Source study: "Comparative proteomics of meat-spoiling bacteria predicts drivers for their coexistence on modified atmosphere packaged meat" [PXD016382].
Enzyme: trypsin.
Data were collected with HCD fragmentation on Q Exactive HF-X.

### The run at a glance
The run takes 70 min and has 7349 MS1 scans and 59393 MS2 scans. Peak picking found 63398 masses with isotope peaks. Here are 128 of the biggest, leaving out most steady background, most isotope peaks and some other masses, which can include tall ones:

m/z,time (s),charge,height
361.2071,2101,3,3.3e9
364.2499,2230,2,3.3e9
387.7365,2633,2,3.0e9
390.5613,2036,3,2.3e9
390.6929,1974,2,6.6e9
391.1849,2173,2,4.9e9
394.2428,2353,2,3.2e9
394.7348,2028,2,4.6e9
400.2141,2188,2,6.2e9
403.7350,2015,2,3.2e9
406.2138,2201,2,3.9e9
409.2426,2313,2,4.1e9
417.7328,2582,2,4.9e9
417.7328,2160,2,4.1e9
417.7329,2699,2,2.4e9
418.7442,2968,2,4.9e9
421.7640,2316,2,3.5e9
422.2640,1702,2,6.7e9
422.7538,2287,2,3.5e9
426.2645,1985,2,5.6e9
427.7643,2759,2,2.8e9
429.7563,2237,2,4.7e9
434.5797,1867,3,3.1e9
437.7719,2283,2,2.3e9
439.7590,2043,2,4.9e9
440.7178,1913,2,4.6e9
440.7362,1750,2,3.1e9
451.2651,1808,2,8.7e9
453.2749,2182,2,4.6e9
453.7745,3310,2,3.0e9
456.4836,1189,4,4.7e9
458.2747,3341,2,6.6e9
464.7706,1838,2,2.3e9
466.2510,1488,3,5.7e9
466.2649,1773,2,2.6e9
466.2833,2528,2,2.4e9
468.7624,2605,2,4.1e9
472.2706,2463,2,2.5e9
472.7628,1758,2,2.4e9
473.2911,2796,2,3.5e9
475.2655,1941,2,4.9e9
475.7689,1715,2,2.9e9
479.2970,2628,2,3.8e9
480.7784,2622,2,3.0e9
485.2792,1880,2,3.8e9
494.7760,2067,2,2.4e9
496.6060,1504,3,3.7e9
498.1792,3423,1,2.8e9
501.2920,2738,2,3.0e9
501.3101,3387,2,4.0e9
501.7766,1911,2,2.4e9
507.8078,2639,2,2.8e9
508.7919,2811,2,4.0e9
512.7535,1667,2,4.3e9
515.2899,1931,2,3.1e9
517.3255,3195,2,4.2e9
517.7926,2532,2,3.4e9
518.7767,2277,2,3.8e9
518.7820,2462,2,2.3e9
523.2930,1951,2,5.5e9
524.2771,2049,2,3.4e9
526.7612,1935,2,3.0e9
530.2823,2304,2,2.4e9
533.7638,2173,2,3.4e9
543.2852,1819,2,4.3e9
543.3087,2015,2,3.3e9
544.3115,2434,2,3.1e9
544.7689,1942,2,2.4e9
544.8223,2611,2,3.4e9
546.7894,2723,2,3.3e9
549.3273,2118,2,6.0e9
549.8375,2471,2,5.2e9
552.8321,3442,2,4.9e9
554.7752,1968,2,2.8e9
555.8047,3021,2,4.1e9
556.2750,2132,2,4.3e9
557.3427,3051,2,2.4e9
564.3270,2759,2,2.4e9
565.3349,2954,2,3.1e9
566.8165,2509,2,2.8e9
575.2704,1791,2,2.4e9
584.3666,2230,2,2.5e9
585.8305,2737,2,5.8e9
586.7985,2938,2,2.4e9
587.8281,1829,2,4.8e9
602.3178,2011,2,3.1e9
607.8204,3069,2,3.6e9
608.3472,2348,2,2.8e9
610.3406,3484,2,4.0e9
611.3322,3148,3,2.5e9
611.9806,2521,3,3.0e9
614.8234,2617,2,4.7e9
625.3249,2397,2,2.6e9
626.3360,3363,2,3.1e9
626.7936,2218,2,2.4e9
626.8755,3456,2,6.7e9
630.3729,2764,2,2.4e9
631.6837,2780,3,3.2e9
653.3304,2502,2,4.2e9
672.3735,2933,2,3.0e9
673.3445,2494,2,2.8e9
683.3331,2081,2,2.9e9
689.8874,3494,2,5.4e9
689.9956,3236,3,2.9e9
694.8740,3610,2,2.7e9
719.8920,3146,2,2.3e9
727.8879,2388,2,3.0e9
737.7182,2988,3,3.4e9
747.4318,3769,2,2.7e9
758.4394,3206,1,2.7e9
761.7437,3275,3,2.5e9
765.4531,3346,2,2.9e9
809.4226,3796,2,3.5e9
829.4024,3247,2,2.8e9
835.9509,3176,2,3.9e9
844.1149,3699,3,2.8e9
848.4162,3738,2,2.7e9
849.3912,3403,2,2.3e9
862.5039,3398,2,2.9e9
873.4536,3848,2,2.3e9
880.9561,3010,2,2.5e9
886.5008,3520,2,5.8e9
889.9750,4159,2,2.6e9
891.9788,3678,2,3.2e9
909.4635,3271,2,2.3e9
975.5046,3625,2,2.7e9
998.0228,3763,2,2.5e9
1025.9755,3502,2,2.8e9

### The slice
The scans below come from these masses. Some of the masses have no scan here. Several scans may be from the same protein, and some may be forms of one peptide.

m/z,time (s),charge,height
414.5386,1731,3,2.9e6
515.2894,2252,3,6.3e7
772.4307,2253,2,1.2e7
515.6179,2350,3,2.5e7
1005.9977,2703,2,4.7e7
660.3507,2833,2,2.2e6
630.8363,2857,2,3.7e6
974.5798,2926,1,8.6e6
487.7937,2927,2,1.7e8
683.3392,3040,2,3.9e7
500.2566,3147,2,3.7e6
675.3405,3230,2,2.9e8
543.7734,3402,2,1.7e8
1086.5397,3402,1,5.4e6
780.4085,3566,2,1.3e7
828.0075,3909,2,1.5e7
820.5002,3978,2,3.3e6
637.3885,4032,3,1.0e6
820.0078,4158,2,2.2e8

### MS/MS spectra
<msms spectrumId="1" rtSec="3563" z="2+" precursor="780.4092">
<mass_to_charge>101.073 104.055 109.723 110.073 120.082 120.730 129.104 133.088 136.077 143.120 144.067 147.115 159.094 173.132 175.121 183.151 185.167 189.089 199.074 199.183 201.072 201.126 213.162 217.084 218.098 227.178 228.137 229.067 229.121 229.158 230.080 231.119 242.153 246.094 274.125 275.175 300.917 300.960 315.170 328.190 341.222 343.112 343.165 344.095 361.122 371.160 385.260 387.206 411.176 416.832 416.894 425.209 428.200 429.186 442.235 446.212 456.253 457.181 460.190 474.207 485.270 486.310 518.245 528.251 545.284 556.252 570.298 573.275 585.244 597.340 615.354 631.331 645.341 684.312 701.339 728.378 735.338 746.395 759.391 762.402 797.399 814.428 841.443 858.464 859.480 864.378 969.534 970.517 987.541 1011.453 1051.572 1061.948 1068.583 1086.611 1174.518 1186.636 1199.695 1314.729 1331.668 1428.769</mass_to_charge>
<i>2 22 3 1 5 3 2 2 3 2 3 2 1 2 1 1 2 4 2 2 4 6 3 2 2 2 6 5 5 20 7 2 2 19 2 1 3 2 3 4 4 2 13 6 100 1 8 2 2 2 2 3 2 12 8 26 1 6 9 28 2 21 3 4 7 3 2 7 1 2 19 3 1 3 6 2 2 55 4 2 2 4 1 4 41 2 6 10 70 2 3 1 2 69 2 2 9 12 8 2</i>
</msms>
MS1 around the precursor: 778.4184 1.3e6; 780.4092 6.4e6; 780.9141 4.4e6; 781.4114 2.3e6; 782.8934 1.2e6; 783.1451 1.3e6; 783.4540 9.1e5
Marked peaks:
229.158: y2 +PL
385.260: y3 +R
486.310: y4 +T
615.354: y5 +E
746.395: y6 +M
859.480: y7 +I
987.541: y8 +Q
1086.611: y9 +V
1199.695: y10 +I
1314.729: y11 +D
1428.769: y12 +N
246.094: b2 +MN
361.122: b3 +D
474.207: b4 +I
573.275: b5 +V
701.339: b6 +Q
814.428: b7 +I
1331.668: b11
597.340: y5-H2O
728.378: y6-H2O
969.534: y8-H2O
970.517: y8-NH3
485.270: y8-H2O 2+
229.067: b2-NH3
343.112: b3-H2O
344.095: b3-NH3
457.181: b4-NH3
556.252: b5-NH3
684.312: b6-NH3
797.399: b7-NH3
218.098: a2
446.212: a4
545.284: a5
185.167: internal IV-CO
201.126: internal DI-CO
213.162: internal IV
228.137: internal VQ
229.121: internal DI
230.080: internal ND
242.153: internal QI
328.190: internal DIV
341.222: internal IVQ
343.165: internal NDI
387.206: internal ETR
442.235: internal NDIV
456.253: internal DIVQ
518.245: internal METR
101.073: imm. Q
104.055: imm. M
Peptide: MNDIVQIMETRPL
Confidence in the match: 99%

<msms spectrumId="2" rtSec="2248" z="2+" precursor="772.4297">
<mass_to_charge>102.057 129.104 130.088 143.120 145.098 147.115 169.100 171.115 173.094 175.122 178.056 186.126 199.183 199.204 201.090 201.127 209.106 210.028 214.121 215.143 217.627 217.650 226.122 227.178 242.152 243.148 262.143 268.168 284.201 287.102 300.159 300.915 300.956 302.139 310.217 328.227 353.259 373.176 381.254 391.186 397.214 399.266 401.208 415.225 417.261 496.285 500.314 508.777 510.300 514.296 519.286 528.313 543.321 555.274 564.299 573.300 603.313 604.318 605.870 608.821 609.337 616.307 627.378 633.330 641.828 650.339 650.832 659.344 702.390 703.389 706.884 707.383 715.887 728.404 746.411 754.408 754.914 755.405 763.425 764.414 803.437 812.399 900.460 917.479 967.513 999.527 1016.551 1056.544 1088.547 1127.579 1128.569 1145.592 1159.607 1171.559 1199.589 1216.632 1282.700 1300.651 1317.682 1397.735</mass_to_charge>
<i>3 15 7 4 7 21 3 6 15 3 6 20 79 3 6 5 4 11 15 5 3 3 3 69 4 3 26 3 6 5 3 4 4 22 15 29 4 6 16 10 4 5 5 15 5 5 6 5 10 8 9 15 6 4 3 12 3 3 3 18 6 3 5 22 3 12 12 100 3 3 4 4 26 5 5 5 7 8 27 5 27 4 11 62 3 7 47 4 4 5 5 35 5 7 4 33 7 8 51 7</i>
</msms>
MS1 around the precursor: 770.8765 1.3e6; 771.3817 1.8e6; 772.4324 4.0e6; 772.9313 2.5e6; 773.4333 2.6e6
Marked peaks:
147.115: y1 +K
262.143: y2 +D
391.186: y3 +E
519.286: y4 +K
633.330: y5 +N
746.411: y6 +I
803.437: y7 +G
917.479: y8 +N
1016.551: y9 +V
508.777: y9 2+
1145.592: y10 +E
573.300: y10 2+
1216.632: y11 +A
608.821: y11 2+
1317.682: y12 +T
659.344: y12 2+
715.887: y13 2+ +L
227.178: b2 +LL
328.227: b3 +T
399.266: b4 +A
528.313: b5 +E
627.378: b6 +V
1397.735: b13
129.104: y1-H2O
130.088: y1-NH3
373.176: y3-H2O
616.307: y5-NH3
728.404: y6-H2O
900.460: y8-NH3
999.527: y9-NH3
1127.579: y10-H2O
1128.569: y10-NH3
564.299: y10-H2O 2+
1300.651: y12-NH3
650.339: y12-H2O 2+
650.832: y12-NH3 2+
706.884: y13-H2O 2+
310.217: b3-H2O
381.254: b4-H2O
510.300: b5-H2O
199.183: a2
500.314: a5
763.425: parent-H2O 2+
143.120: internal GI-CO
145.098: internal TA-CO
171.115: internal GI
173.094: internal TA
186.126: internal VN-CO
201.090: internal AE
214.121: internal VN
215.143: internal LT
243.148: internal NK
300.159: internal AEV
302.139: internal TAE
401.208: internal TAEV
415.225: internal LTAE
102.057: imm. E
707.383: y13-H2O 2+ 13C
Peptide: LLTAEVNGINKEDK
Confidence in the match: 99%

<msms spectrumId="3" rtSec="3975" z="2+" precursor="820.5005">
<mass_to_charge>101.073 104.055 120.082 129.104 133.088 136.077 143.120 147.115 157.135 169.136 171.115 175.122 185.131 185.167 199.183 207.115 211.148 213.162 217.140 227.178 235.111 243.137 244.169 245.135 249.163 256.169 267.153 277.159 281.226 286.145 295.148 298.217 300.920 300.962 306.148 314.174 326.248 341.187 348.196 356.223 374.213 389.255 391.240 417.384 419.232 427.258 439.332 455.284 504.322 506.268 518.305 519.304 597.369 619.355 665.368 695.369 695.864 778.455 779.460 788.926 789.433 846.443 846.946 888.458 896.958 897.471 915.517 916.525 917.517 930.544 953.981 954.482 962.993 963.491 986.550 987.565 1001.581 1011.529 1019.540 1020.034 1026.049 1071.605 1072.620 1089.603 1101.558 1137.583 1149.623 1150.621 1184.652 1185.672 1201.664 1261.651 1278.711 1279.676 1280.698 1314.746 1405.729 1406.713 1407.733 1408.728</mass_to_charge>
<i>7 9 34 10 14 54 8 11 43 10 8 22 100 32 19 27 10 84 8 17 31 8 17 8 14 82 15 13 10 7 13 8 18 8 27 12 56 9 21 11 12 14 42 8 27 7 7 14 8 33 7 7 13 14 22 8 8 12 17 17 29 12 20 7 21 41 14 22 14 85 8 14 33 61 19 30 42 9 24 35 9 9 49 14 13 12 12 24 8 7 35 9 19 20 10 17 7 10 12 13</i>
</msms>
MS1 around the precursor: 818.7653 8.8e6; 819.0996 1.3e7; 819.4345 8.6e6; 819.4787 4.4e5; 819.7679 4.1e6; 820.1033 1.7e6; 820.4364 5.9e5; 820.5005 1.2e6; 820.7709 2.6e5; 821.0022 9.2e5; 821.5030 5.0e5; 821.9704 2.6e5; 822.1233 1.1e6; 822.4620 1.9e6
Marked peaks:
147.115: y1 +K
391.240: y3 +ML
506.268: y4 +N(+0.98)
619.355: y5 +L
930.544: y8 +PTI
1001.581: y9 +A
1072.620: y10 +A
1201.664: y11 +E
1314.746: y12 +L
213.162: b2 +LV
326.248: b3 +L
439.332: b4 +L
129.104: y1-H2O
374.213: y3-NH3
185.167: a2
314.174: internal LEA
341.187: internal AAPT
356.223: internal LLE
427.258: internal LLEA
104.055: imm. M
Peptide: LVLLEAAPTILN(+0.98)MLK
Confidence in the match: 99%

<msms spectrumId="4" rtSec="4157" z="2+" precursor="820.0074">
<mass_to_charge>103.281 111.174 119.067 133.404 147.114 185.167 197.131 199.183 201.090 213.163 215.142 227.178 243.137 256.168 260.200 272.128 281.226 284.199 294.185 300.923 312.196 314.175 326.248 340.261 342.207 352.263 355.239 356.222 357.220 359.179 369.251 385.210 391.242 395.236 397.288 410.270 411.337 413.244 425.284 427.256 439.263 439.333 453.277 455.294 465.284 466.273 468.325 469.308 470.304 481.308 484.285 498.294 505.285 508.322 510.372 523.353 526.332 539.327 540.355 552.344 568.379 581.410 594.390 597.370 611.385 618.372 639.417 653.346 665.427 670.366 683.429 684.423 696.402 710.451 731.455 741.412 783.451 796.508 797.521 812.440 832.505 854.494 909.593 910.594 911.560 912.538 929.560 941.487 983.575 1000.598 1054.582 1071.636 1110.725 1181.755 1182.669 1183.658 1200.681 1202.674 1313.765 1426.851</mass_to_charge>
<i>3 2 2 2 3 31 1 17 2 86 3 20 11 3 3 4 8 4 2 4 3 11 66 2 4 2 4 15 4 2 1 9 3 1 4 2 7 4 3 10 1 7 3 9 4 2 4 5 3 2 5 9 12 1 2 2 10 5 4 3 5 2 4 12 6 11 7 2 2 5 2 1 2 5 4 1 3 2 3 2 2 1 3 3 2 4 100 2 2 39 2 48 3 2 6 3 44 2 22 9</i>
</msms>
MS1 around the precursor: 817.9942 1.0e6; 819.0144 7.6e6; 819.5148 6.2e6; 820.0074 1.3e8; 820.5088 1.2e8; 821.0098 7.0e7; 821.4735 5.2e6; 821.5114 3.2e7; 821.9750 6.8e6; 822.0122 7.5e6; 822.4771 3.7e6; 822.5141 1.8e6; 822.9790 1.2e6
Relative to scan 3, this peptide measures about 0.99 Da lighter. Recurring here: scan 3's b2, b3, b4, y1 and y3. Shifted by that mass: that scan's y4 to 505.285, y5 to 618.372, y8 to 929.560, y9 to 1000.598, y10 to 1071.636.
Marked peaks:
147.114: y1 +K
260.200: y2 +L
391.242: y3 +M
505.285: y4 +N
618.372: y5 +L
731.455: y6 +I
832.505: y7 +T
929.560: y8 +P
465.284: y8 2+
1000.598: y9 +A
1071.636: y10 +A
1200.681: y11 +E
1313.765: y12 +L
1426.851: y13 +L
213.163: b2 +LV
326.248: b3 +L
439.333: b4 +L
568.379: b5 +E
639.417: b6 +A
710.451: b7 +A
912.538: y8-NH3
983.575: y9-NH3
1182.669: y11-H2O
1183.658: y11-NH3
185.167: a2
411.337: a4
197.131: internal TI-H2O
199.183: internal LL-CO
201.090: internal EA
215.142: internal TI
227.178: internal LL
243.137: internal LE
272.128: internal EAA
294.185: internal PTI-H2O
312.196: internal PTI
314.175: internal LEA
356.222: internal LLE
359.179: internal LNM
385.210: internal LEAA
425.284: internal PTIL
455.294: internal VLLE
539.327: internal PTILN
670.366: internal PTILNM
Peptide: LVLLEAAPTILNMLK
Confidence in the match: 99%

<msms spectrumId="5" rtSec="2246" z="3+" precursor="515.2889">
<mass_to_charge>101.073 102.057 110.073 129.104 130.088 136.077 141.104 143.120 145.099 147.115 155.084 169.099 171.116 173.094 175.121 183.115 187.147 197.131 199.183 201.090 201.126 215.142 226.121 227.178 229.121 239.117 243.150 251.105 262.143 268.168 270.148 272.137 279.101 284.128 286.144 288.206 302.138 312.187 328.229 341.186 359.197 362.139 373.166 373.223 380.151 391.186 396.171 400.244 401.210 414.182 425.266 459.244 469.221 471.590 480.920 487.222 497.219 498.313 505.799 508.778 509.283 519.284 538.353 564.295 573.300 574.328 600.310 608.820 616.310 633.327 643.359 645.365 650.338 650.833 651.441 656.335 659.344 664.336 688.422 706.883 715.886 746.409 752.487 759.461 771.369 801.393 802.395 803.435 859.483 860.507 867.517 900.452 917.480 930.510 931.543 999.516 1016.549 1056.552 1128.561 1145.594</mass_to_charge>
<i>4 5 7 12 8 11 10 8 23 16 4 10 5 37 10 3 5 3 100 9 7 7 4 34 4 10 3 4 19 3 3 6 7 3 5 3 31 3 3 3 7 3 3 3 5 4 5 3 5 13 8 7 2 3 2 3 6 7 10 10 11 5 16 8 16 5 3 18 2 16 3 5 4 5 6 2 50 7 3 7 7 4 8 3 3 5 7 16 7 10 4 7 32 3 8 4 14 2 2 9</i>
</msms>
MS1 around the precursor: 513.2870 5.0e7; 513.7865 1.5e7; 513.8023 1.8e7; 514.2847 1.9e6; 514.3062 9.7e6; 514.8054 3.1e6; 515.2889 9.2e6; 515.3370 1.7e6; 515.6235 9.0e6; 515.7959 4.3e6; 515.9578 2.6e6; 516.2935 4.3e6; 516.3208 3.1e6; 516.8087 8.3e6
The same neutral mass as scan 2, at another charge and at about the same time. Recurring here: that scan's y8, y9, y9 2+, y10, y10 2+, y11 2+, y12 2+ and y13 2+.
Marked peaks:
147.115: y1 +K
262.143: y2 +D
391.186: y3 +E
519.284: y4 +K
633.327: y5 +N
746.409: y6 +I
803.435: y7 +G
917.480: y8 +N
459.244: y8 2+
1016.549: y9 +V
508.778: y9 2+
1145.594: y10 +E
573.300: y10 2+
608.820: y11 2+ +A
659.344: y12 2+ +T
715.886: y13 2+ +L
227.178: b2 +LL
328.229: b3 +T
129.104: y1-H2O
130.088: y1-NH3
900.452: y8-NH3
999.516: y9-NH3
1128.561: y10-NH3
564.295: y10-H2O 2+
600.310: y11-NH3 2+
650.338: y12-H2O 2+
650.833: y12-NH3 2+
706.883: y13-H2O 2+
199.183: a2
509.283: parent-H2O 3+
143.120: internal GI-CO
145.099: internal TA-CO
155.084: internal TA-H2O
171.116: internal GI
173.094: internal TA
187.147: internal LT-CO
197.131: internal LT-H2O
201.090: internal AE
201.126: internal EV-CO
215.142: internal LT
229.121: internal EV
243.150: internal NK
284.128: internal TAE-H2O
302.138: internal TAE
401.210: internal TAEV
487.222: internal NKED
102.057: imm. E
Peptide: LLTAEVNGINKEDK
Confidence in the match: 99%

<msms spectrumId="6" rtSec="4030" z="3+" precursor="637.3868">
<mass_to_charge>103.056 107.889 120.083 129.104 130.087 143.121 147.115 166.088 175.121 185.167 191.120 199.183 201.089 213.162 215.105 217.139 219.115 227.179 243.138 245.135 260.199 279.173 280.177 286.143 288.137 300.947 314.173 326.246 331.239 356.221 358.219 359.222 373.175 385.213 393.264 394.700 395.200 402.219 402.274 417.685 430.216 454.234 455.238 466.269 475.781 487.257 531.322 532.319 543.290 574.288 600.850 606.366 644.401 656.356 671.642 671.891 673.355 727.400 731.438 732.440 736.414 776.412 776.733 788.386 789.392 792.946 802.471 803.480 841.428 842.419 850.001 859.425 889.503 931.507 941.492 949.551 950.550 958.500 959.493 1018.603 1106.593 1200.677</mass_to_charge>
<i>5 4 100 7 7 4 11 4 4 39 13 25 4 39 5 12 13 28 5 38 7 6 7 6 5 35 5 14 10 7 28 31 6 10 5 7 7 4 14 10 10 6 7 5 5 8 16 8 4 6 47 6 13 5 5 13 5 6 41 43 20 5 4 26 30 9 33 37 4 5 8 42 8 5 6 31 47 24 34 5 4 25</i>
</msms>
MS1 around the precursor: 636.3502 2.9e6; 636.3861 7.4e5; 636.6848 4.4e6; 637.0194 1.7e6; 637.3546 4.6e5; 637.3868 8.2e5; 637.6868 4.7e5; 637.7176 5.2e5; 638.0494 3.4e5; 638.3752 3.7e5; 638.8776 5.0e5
Relative to scan 4, this peptide measures about 271.14 Da heavier. Shared peaks include scan 4's b2 and b3. Moved by the same mass, divided by the ion's charge: scan 4's y4 to 776.412 (y6 here), y5 to 889.503 (y7 here), y8 to 1200.677 (y10 here), y8 2+ to 600.850 (y10 2+ here).
Marked peaks:
175.121: y1 +R
531.322: y4 +LKD
776.412: y6 +NM
889.503: y7 +L
1200.677: y10 +PTI
600.850: y10 2+
671.891: y12 2+ +AA
736.414: y13 2+ +E
792.946: y14 2+ +L
213.162: b2 +LV
326.246: b3 +L
727.400: y13-H2O 2+
802.471: b15-NH3 2+
185.167: a2
314.173: internal LEA
356.221: internal LLE
385.213: internal LEAA
Peptide: LVLLEAAPTILNMLKDR
Confidence in the match: 99%

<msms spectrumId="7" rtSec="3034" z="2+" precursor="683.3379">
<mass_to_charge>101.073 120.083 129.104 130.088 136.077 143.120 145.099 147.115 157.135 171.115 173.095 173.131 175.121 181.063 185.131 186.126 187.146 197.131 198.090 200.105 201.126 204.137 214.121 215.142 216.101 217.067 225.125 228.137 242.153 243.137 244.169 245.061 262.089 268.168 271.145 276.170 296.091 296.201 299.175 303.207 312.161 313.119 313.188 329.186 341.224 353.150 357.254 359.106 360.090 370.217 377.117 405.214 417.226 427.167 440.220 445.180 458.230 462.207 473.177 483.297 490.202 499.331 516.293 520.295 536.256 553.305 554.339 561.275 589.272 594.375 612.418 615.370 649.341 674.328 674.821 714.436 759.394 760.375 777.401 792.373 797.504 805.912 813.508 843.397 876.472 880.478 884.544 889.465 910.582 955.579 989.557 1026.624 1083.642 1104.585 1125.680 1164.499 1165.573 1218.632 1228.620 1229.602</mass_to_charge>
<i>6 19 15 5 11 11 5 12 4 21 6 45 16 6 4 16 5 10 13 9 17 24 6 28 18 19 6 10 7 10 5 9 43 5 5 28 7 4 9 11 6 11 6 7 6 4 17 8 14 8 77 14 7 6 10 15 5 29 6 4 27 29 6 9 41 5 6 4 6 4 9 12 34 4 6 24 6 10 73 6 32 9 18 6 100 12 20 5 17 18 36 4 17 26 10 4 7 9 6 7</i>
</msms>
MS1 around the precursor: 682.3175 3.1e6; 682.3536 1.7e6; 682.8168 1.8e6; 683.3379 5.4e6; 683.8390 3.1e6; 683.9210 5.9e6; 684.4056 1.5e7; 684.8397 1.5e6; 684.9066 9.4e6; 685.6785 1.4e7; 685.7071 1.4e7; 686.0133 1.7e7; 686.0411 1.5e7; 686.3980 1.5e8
Marked peaks:
175.121: y1 +R
276.170: y2 +T
405.214: y3 +E
536.256: y4 +M
649.341: y5 +I
777.401: y6 +Q
876.472: y7 +V
989.557: y8 +I
1104.585: y9 +D
1218.632: y10 +N
262.089: b2 +M(+15.99)N
377.117: b3 +D
490.202: b4 +I
589.272: b5 +V
759.394: y6-H2O
760.375: y6-NH3
198.090: b2-CH4SO
245.061: b2-NH3
313.119: b3-CH4SO
359.106: b3-H2O
360.090: b3-NH3
473.177: b4-NH3
462.207: a4
561.275: a5
674.328: parent-H2O 2+
674.821: parent-NH3 2+
228.137: internal VQ
242.153: internal QI
341.224: internal IVQ
101.073: imm. Q
Peptide: M(+15.99)NDIVQIMETR
Confidence in the match: 99%

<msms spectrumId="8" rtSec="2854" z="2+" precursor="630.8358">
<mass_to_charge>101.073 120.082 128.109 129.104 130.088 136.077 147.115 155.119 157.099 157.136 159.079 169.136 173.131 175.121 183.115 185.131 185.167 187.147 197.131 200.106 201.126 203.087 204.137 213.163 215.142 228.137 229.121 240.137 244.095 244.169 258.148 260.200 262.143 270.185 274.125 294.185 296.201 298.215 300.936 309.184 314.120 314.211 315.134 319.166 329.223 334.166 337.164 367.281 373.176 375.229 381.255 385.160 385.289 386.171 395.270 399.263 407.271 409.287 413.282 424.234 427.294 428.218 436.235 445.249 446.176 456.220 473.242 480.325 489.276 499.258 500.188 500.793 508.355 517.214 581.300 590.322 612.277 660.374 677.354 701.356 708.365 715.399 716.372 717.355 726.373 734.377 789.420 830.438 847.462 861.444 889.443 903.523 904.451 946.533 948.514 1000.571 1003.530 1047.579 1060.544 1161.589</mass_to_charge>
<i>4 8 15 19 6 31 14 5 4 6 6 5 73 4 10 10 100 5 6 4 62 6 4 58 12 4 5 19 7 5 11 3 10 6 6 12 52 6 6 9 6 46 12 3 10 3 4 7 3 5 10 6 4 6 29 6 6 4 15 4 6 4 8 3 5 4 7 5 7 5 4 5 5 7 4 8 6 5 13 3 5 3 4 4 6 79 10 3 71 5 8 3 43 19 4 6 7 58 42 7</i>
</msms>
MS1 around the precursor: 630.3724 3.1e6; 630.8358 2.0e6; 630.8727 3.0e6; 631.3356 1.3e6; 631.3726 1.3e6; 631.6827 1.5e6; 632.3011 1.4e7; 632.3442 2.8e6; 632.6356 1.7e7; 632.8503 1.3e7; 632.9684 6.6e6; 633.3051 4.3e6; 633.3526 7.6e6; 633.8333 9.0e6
Marked peaks:
147.115: y1 +K
294.185: y2 +F
407.271: y3 +I
660.374: y6 +N(-17.03)GV
789.420: y7 +E
904.451: y8 +D
1003.530: y9 +V
1060.544: y10 +G
1161.589: y11 +T
581.300: y11 2+
201.126: b2 +VT
258.148: b3 +G
129.104: y1-H2O
130.088: y1-NH3
183.115: b2-H2O
240.137: b3-H2O
173.131: a2
270.185: internal GVI
373.176: internal TGVD
120.082: imm. F
Peptide: VTGVDEN(-17.03)GVIFK
Confidence in the match: 70%
Alternative assignments: another sequence or form, probability 30%

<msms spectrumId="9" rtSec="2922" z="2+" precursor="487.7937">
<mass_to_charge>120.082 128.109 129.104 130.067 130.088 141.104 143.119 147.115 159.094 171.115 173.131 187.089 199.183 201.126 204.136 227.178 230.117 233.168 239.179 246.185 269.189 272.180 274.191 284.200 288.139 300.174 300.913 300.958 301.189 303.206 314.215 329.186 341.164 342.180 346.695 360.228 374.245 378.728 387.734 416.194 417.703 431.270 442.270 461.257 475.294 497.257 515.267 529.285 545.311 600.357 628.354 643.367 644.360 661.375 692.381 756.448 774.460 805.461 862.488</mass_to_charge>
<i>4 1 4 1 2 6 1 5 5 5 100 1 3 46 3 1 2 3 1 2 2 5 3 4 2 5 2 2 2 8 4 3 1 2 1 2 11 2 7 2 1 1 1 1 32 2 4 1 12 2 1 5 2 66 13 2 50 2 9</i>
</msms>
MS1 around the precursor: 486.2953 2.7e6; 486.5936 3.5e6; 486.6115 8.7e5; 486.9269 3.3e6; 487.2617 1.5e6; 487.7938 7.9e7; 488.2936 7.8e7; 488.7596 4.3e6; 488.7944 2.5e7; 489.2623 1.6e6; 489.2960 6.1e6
Marked peaks:
147.115: y1 +K
246.185: y2 +V
303.206: y3 +G
374.245: y4 +A
475.294: y5 +T
661.375: y6 +W
774.460: y7 +I
387.734: y7 2+
201.126: b2 +SL
314.215: b3 +I
129.104: y1-H2O
130.088: y1-NH3
643.367: y6-H2O
756.448: y7-H2O
378.728: y7-H2O 2+
173.131: a2
199.183: internal LI-CO
227.178: internal LI
230.117: internal TAG
272.180: internal IW-CO
288.139: internal WT
300.174: internal IW
329.186: internal TAGV
416.194: internal WTAG
159.094: imm. W
Peptide: SLIWTAGVK
Confidence in the match: 99%

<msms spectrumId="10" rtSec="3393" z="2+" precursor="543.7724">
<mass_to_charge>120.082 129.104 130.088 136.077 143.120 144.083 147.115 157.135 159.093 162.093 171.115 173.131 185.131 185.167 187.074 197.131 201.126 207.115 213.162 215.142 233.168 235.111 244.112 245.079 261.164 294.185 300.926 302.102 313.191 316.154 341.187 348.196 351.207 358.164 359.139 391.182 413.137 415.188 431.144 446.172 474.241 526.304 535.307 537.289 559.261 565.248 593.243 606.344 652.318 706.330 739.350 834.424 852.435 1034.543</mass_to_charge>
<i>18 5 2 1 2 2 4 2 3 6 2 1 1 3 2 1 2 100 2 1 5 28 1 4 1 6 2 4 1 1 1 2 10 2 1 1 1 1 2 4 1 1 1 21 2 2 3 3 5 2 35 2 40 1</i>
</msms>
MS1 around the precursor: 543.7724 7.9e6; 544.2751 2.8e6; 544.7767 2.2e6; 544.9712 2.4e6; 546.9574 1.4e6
Marked peaks:
147.115: y1 +K
294.185: y2 +F
351.207: y3 +G
537.289: y4 +W
652.318: y5 +D
739.350: y6 +S
852.435: y7 +I
235.111: b2 +SF
348.196: b3 +I
129.104: y1-H2O
130.088: y1-NH3
834.424: y7-H2O
207.115: a2
173.131: internal IS-CO
201.126: internal IS
233.168: internal FI-CO
244.112: internal WG
261.164: internal FI
316.154: internal ISD
359.139: internal DWG
391.182: internal WGF
446.172: internal SDWG
120.082: imm. F
159.093: imm. W
Peptide: SFISDWGFK
Confidence in the match: 99%

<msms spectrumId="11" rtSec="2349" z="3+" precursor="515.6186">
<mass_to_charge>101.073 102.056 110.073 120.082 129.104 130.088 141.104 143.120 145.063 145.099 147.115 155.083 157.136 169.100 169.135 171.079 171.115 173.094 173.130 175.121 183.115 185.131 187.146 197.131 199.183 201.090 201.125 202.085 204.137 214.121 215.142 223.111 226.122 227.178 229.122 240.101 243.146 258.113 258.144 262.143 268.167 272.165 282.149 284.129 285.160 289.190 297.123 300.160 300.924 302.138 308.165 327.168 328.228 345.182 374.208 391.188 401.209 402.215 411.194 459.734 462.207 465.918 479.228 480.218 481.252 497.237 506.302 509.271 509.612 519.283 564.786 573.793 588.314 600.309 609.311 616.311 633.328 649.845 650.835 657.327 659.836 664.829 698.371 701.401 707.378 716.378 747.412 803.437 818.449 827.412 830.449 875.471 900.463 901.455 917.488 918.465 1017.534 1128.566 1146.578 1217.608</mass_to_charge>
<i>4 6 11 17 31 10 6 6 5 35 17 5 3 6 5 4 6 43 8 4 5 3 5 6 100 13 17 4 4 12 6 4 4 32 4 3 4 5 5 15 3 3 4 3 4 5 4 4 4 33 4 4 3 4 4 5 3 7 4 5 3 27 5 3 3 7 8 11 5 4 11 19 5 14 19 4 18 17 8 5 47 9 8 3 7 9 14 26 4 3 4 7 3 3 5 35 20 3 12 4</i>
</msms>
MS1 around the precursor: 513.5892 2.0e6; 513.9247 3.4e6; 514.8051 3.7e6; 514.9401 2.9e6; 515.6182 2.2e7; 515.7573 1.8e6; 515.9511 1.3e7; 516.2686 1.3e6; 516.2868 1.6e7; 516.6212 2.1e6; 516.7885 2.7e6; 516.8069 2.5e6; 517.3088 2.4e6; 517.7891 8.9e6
Compared with scan 5, the neutral mass is about 0.99 Da heavier. Shared peaks include scan 5's b2, b3, y1, y2, y3, y4, y5 and y7. Shifted by that mass, divided by the ion's charge: scan 5's y8 to 918.465, y8 2+ to 459.734, y9 to 1017.534, y9 2+ to 509.271, y10 to 1146.578.
Marked peaks:
147.115: y1 +K
262.143: y2 +D
391.188: y3 +E
519.283: y4 +K
633.328: y5 +N
803.437: y7 +GI
918.465: y8 +N(+0.98)
459.734: y8 2+
1017.534: y9 +V
509.271: y9 2+
1146.578: y10 +E
573.793: y10 2+
1217.608: y11 +A
609.311: y11 2+
659.836: y12 2+ +T
716.378: y13 2+ +L
227.178: b2 +LL
328.228: b3 +T
129.104: y1-H2O
130.088: y1-NH3
308.165: y5-H2O 2+
1128.566: y10-H2O
564.786: y10-H2O 2+
600.309: y11-H2O 2+
650.835: y12-H2O 2+
707.378: y13-H2O 2+
199.183: a2
509.612: parent-H2O 3+
143.120: internal GI-CO
145.099: internal TA-CO
155.083: internal TA-H2O
171.115: internal GI
173.094: internal TA
187.146: internal LT-CO
197.131: internal LT-H2O
201.090: internal AE
201.125: internal EV-CO
215.142: internal LT
229.122: internal EV
243.146: internal NK
282.149: internal AEV-H2O
284.129: internal TAE-H2O
285.160: internal GIN
300.160: internal AEV
302.138: internal TAE
401.209: internal TAEV
102.056: imm. E
Peptide: LLTAEVN(+0.98)GINKEDK
Confidence in the match: 99%

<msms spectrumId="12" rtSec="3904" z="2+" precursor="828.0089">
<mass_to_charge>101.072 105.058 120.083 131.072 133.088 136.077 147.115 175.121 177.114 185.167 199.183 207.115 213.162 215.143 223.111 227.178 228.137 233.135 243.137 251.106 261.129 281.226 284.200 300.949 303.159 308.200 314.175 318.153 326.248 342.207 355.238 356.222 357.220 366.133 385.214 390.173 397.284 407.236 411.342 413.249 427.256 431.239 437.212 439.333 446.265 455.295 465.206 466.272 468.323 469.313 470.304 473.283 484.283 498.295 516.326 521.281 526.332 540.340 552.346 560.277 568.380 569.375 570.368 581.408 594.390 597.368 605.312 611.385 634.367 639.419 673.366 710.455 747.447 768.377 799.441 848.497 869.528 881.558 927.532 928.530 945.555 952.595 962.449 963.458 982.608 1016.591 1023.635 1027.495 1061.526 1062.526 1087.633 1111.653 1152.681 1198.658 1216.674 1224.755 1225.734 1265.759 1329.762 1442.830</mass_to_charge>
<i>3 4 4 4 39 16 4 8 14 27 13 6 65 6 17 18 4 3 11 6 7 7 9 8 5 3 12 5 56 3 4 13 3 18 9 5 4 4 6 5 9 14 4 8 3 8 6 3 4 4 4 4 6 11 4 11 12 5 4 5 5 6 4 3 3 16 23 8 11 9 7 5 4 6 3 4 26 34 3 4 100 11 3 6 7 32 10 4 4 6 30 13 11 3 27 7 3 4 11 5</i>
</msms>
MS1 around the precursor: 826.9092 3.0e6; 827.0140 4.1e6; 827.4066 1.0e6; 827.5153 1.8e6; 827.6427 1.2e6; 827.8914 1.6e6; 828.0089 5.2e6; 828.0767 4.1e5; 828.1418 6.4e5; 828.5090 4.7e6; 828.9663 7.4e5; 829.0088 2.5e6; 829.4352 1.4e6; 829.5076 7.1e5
Against scan 4, this peptide measures about 16.00 Da heavier. The peaks in common include that scan's b2, b3, b4, b5, b6, b7 and y1. Shifted by that mass: that scan's y3 to 407.236, y4 to 521.281, y5 to 634.367, y6 to 747.447, y7 to 848.497.
Marked peaks:
147.115: y1 +K
407.236: y3 +M(+15.99)L
521.281: y4 +N
634.367: y5 +L
747.447: y6 +I
848.497: y7 +T
945.555: y8 +P
473.283: y8 2+
1016.591: y9 +A
1087.633: y10 +A
1216.674: y11 +E
1329.762: y12 +L
213.162: b2 +LV
326.248: b3 +L
439.333: b4 +L
568.380: b5 +E
639.419: b6 +A
710.455: b7 +A
570.368: y5-CH4SO
881.558: y8-CH4SO
928.530: y8-NH3
952.595: y9-CH4SO
1023.635: y10-CH4SO
1152.681: y11-CH4SO
1198.658: y11-H2O
1265.759: y12-CH4SO
185.167: a2
199.183: internal LL-CO
215.143: internal TI
227.178: internal LL
228.137: internal LN
233.135: internal M(+15.99)L-CO
243.137: internal LE
261.129: internal M(+15.99)L
314.175: internal LEA
356.222: internal LLE
385.214: internal LEAA
455.295: internal VLLE
Peptide: LVLLEAAPTILNM(+15.99)LK
Confidence in the match: 99%

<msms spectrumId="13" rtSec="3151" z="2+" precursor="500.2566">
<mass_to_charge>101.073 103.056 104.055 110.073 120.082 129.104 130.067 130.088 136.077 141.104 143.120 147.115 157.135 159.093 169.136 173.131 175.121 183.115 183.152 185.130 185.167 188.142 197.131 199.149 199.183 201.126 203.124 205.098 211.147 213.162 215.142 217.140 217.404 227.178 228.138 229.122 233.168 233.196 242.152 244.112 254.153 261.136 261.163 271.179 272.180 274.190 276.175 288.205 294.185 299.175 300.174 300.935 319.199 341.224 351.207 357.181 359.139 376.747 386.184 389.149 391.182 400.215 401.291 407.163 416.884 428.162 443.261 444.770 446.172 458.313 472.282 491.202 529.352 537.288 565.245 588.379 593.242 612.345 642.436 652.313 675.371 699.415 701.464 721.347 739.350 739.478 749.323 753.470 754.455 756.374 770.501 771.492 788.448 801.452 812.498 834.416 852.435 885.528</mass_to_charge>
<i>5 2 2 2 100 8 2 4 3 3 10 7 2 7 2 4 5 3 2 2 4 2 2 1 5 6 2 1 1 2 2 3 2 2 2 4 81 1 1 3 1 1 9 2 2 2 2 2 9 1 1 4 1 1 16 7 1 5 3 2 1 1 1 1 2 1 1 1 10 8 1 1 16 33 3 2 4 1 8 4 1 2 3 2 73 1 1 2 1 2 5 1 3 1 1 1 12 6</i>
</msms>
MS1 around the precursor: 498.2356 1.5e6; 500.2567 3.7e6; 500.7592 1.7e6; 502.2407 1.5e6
Against scan 10, the neutral mass is about 87.03 Da lighter. Recurring here: that scan's y1, y2, y3, y4, y5, y6 and y7. Moved by the same mass: that scan's b3 to 261.163 (b2 here).
Marked peaks:
147.115: y1 +K
294.185: y2 +F
351.207: y3 +G
537.288: y4 +W
652.313: y5 +D
739.350: y6 +S
852.435: y7 +I
261.163: b2 +FI
129.104: y1-H2O
130.088: y1-NH3
276.175: y2-H2O
233.168: a2
173.131: internal IS-CO
183.115: internal IS-H2O
201.126: internal IS
205.098: internal GF
244.112: internal WG
359.139: internal DWG
389.149: internal SDW
391.182: internal WGF
446.172: internal SDWG
120.082: imm. F
159.093: imm. W
Peptide: FISDWGFK
Confidence in the match: 99%

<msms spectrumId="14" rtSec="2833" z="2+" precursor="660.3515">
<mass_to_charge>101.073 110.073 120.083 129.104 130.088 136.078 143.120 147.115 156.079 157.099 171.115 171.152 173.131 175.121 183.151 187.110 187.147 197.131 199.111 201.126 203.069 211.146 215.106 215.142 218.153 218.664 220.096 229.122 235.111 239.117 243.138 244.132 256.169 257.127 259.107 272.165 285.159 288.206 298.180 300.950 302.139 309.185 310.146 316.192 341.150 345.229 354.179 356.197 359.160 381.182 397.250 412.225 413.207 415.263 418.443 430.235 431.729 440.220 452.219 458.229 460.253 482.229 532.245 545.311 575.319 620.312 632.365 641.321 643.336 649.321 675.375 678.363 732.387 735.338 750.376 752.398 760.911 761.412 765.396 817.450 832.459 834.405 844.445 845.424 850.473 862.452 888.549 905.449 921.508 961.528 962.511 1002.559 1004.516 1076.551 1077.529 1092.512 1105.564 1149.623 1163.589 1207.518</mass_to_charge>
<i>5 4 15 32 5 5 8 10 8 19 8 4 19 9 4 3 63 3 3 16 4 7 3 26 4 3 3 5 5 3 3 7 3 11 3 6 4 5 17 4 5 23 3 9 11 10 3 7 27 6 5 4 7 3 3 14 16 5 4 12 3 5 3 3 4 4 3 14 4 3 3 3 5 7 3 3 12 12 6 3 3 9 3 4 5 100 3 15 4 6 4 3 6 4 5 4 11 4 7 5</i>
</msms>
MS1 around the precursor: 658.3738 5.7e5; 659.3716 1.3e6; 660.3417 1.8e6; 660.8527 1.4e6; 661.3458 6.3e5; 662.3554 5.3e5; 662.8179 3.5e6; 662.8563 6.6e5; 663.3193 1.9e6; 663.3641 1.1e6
Marked peaks:
156.079: y1 +H
257.127: y2 +T
356.197: y3 +V
620.312: y5 +TY
735.338: y6 +D
834.405: y7 +V
905.449: y8 +A
1004.516: y9 +V
1105.564: y10 +T
215.142: b2 +TI
316.192: b3 +T
415.263: b4 +V
239.117: y2-H2O
197.131: b2-H2O
298.180: b3-H2O
397.250: b4-H2O
187.147: a2
272.165: internal TVA
110.073: imm. H
136.078: imm. Y
Peptide: TITVAVDTYVTH
Confidence in the match: 99%

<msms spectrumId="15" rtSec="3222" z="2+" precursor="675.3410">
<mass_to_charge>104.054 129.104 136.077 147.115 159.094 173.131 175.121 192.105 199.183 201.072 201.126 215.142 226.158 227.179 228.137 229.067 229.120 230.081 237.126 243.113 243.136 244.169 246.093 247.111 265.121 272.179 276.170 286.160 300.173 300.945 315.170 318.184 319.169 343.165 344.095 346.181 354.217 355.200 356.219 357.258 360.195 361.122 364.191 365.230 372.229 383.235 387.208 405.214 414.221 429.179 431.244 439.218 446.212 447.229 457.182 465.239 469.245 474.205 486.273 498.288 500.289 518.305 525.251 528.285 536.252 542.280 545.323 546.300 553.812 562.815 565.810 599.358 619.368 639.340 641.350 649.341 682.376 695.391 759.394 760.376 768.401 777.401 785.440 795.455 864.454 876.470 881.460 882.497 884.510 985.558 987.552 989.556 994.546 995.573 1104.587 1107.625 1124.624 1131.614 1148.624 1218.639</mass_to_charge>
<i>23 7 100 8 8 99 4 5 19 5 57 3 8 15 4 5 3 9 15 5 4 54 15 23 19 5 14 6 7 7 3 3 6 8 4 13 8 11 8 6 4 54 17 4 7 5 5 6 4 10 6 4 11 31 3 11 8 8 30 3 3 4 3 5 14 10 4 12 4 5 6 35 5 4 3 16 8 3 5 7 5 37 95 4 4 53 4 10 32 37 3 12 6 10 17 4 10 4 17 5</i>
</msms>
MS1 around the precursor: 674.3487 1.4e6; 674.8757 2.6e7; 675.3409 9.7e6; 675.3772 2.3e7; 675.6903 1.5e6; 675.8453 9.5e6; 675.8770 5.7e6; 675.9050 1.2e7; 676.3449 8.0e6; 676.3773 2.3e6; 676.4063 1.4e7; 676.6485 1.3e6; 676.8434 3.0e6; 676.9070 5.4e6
Relative to scan 7, this peptide measures about 15.99 Da lighter. The peaks in common include scan 7's y3, y4, y5, y6, y7, y8, y9 and y10. Shifted by that mass: scan 7's b2 to 246.093, b3 to 361.122, b4 to 474.205.
Marked peaks:
175.121: y1 +R
276.170: y2 +T
405.214: y3 +E
536.252: y4 +M
649.341: y5 +I
777.401: y6 +Q
876.470: y7 +V
989.556: y8 +I
1104.587: y9 +D
1218.639: y10 +N
246.093: b2 +MN
361.122: b3 +D
474.205: b4 +I
759.394: y6-H2O
760.376: y6-NH3
486.273: y8-H2O 2+
229.067: b2-NH3
344.095: b3-NH3
457.182: b4-NH3
446.212: a4
343.165: internal NDI
104.054: imm. M
Peptide: MNDIVQIMETR
Confidence in the match: 99%

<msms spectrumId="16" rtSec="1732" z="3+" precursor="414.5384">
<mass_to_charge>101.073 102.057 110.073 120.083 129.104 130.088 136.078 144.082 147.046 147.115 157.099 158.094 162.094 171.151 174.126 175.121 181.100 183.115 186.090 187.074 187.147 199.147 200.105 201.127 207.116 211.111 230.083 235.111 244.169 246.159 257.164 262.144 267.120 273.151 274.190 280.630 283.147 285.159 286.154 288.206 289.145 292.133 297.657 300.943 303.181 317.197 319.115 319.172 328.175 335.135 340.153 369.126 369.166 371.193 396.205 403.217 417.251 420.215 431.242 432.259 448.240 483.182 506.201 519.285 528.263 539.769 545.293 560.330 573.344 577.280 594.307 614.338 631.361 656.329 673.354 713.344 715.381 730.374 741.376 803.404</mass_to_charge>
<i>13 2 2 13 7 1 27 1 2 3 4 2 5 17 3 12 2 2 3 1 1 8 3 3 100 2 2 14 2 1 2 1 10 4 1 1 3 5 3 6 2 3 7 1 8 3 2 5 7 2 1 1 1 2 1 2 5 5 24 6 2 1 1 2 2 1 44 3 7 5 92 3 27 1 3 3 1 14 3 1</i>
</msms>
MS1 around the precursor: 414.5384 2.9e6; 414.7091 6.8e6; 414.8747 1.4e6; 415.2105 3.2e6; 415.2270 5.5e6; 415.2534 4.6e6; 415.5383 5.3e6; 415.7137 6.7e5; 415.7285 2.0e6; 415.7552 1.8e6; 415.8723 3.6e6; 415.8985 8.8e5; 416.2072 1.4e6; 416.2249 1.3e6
Marked peaks:
175.121: y1 +R
288.206: y2 +I
417.251: y3 +E
573.344: y5 +GV
803.404: y7 +DN(+0.98)
539.769: y9 2+ +M(+15.99)K
335.135: b5 2+
158.094: y1-NH3
102.057: imm. E
136.078: imm. Y
Peptide: YM(+15.99)KDN(+0.98)GVEIR
Confidence in the match: 75%
Alternative assignments: another sequence or form, probability 25%

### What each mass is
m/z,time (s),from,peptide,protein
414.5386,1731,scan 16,YM(+15.99)KDN(+0.98)GVEIR (uncertain),"NADH:ubiquinone reductase (non-electrogenic) (A0A9Q3SWG9), if the peptide is right"
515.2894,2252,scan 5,LLTAEVNGINKEDK,NADH:ubiquinone reductase (non-electrogenic) (A0A9Q3SWG9)
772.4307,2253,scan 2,LLTAEVNGINKEDK,NADH:ubiquinone reductase (non-electrogenic) (A0A9Q3SWG9)
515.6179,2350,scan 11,LLTAEVN(+0.98)GINKEDK,NADH:ubiquinone reductase (non-electrogenic) (A0A9Q3SWG9)
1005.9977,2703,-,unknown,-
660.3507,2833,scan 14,TITVAVDTYVTH,rpsQ
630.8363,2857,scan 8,VTGVDEN(-17.03)GVIFK (uncertain),"NADH:ubiquinone reductase (non-electrogenic) (A0A9Q3SWG9), if the peptide is right"
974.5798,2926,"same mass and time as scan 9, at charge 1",SLIWTAGVK,NADH:ubiquinone reductase (non-electrogenic) (A0A9Q3SWG9)
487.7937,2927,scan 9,SLIWTAGVK,NADH:ubiquinone reductase (non-electrogenic) (A0A9Q3SWG9)
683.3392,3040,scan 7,M(+15.99)NDIVQIMETR,rpsQ
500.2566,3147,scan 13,FISDWGFK,NADH:ubiquinone reductase (non-electrogenic) (A0A9Q3SWG9)
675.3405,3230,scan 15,MNDIVQIMETR,rpsQ
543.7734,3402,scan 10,SFISDWGFK,NADH:ubiquinone reductase (non-electrogenic) (A0A9Q3SWG9)
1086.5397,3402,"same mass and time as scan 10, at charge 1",SFISDWGFK,NADH:ubiquinone reductase (non-electrogenic) (A0A9Q3SWG9)
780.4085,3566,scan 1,MNDIVQIMETRPL,rpsQ
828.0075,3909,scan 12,LVLLEAAPTILNM(+15.99)LK,NADH:ubiquinone reductase (non-electrogenic) (A0A9Q3SWG9)
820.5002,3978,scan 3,LVLLEAAPTILN(+0.98)MLK,NADH:ubiquinone reductase (non-electrogenic) (A0A9Q3SWG9)
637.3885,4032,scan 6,LVLLEAAPTILNMLKDR,NADH:ubiquinone reductase (non-electrogenic) (A0A9Q3SWG9)
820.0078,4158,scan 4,LVLLEAAPTILNMLK,NADH:ubiquinone reductase (non-electrogenic) (A0A9Q3SWG9)

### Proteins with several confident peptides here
- Scans 1, 7, 14 and 15: 3 peptides of Small ribosomal subunit protein uS17 (rpsQ, A0A9Q3XSY2). These scans cover residues 23-34 and 58-70 of its 88 residues.
- Scans 2, 3, 4, 5, 6, 9, 10, 11, 12 and 13: 6 peptides of NADH:ubiquinone reductase (non-electrogenic) (C122C_0225, A0A9Q3SWG9). These scans cover residues 78-91, 199-215, 258-266 and 269-277 of its 556 residues. Scans 8 and 16 may belong here too.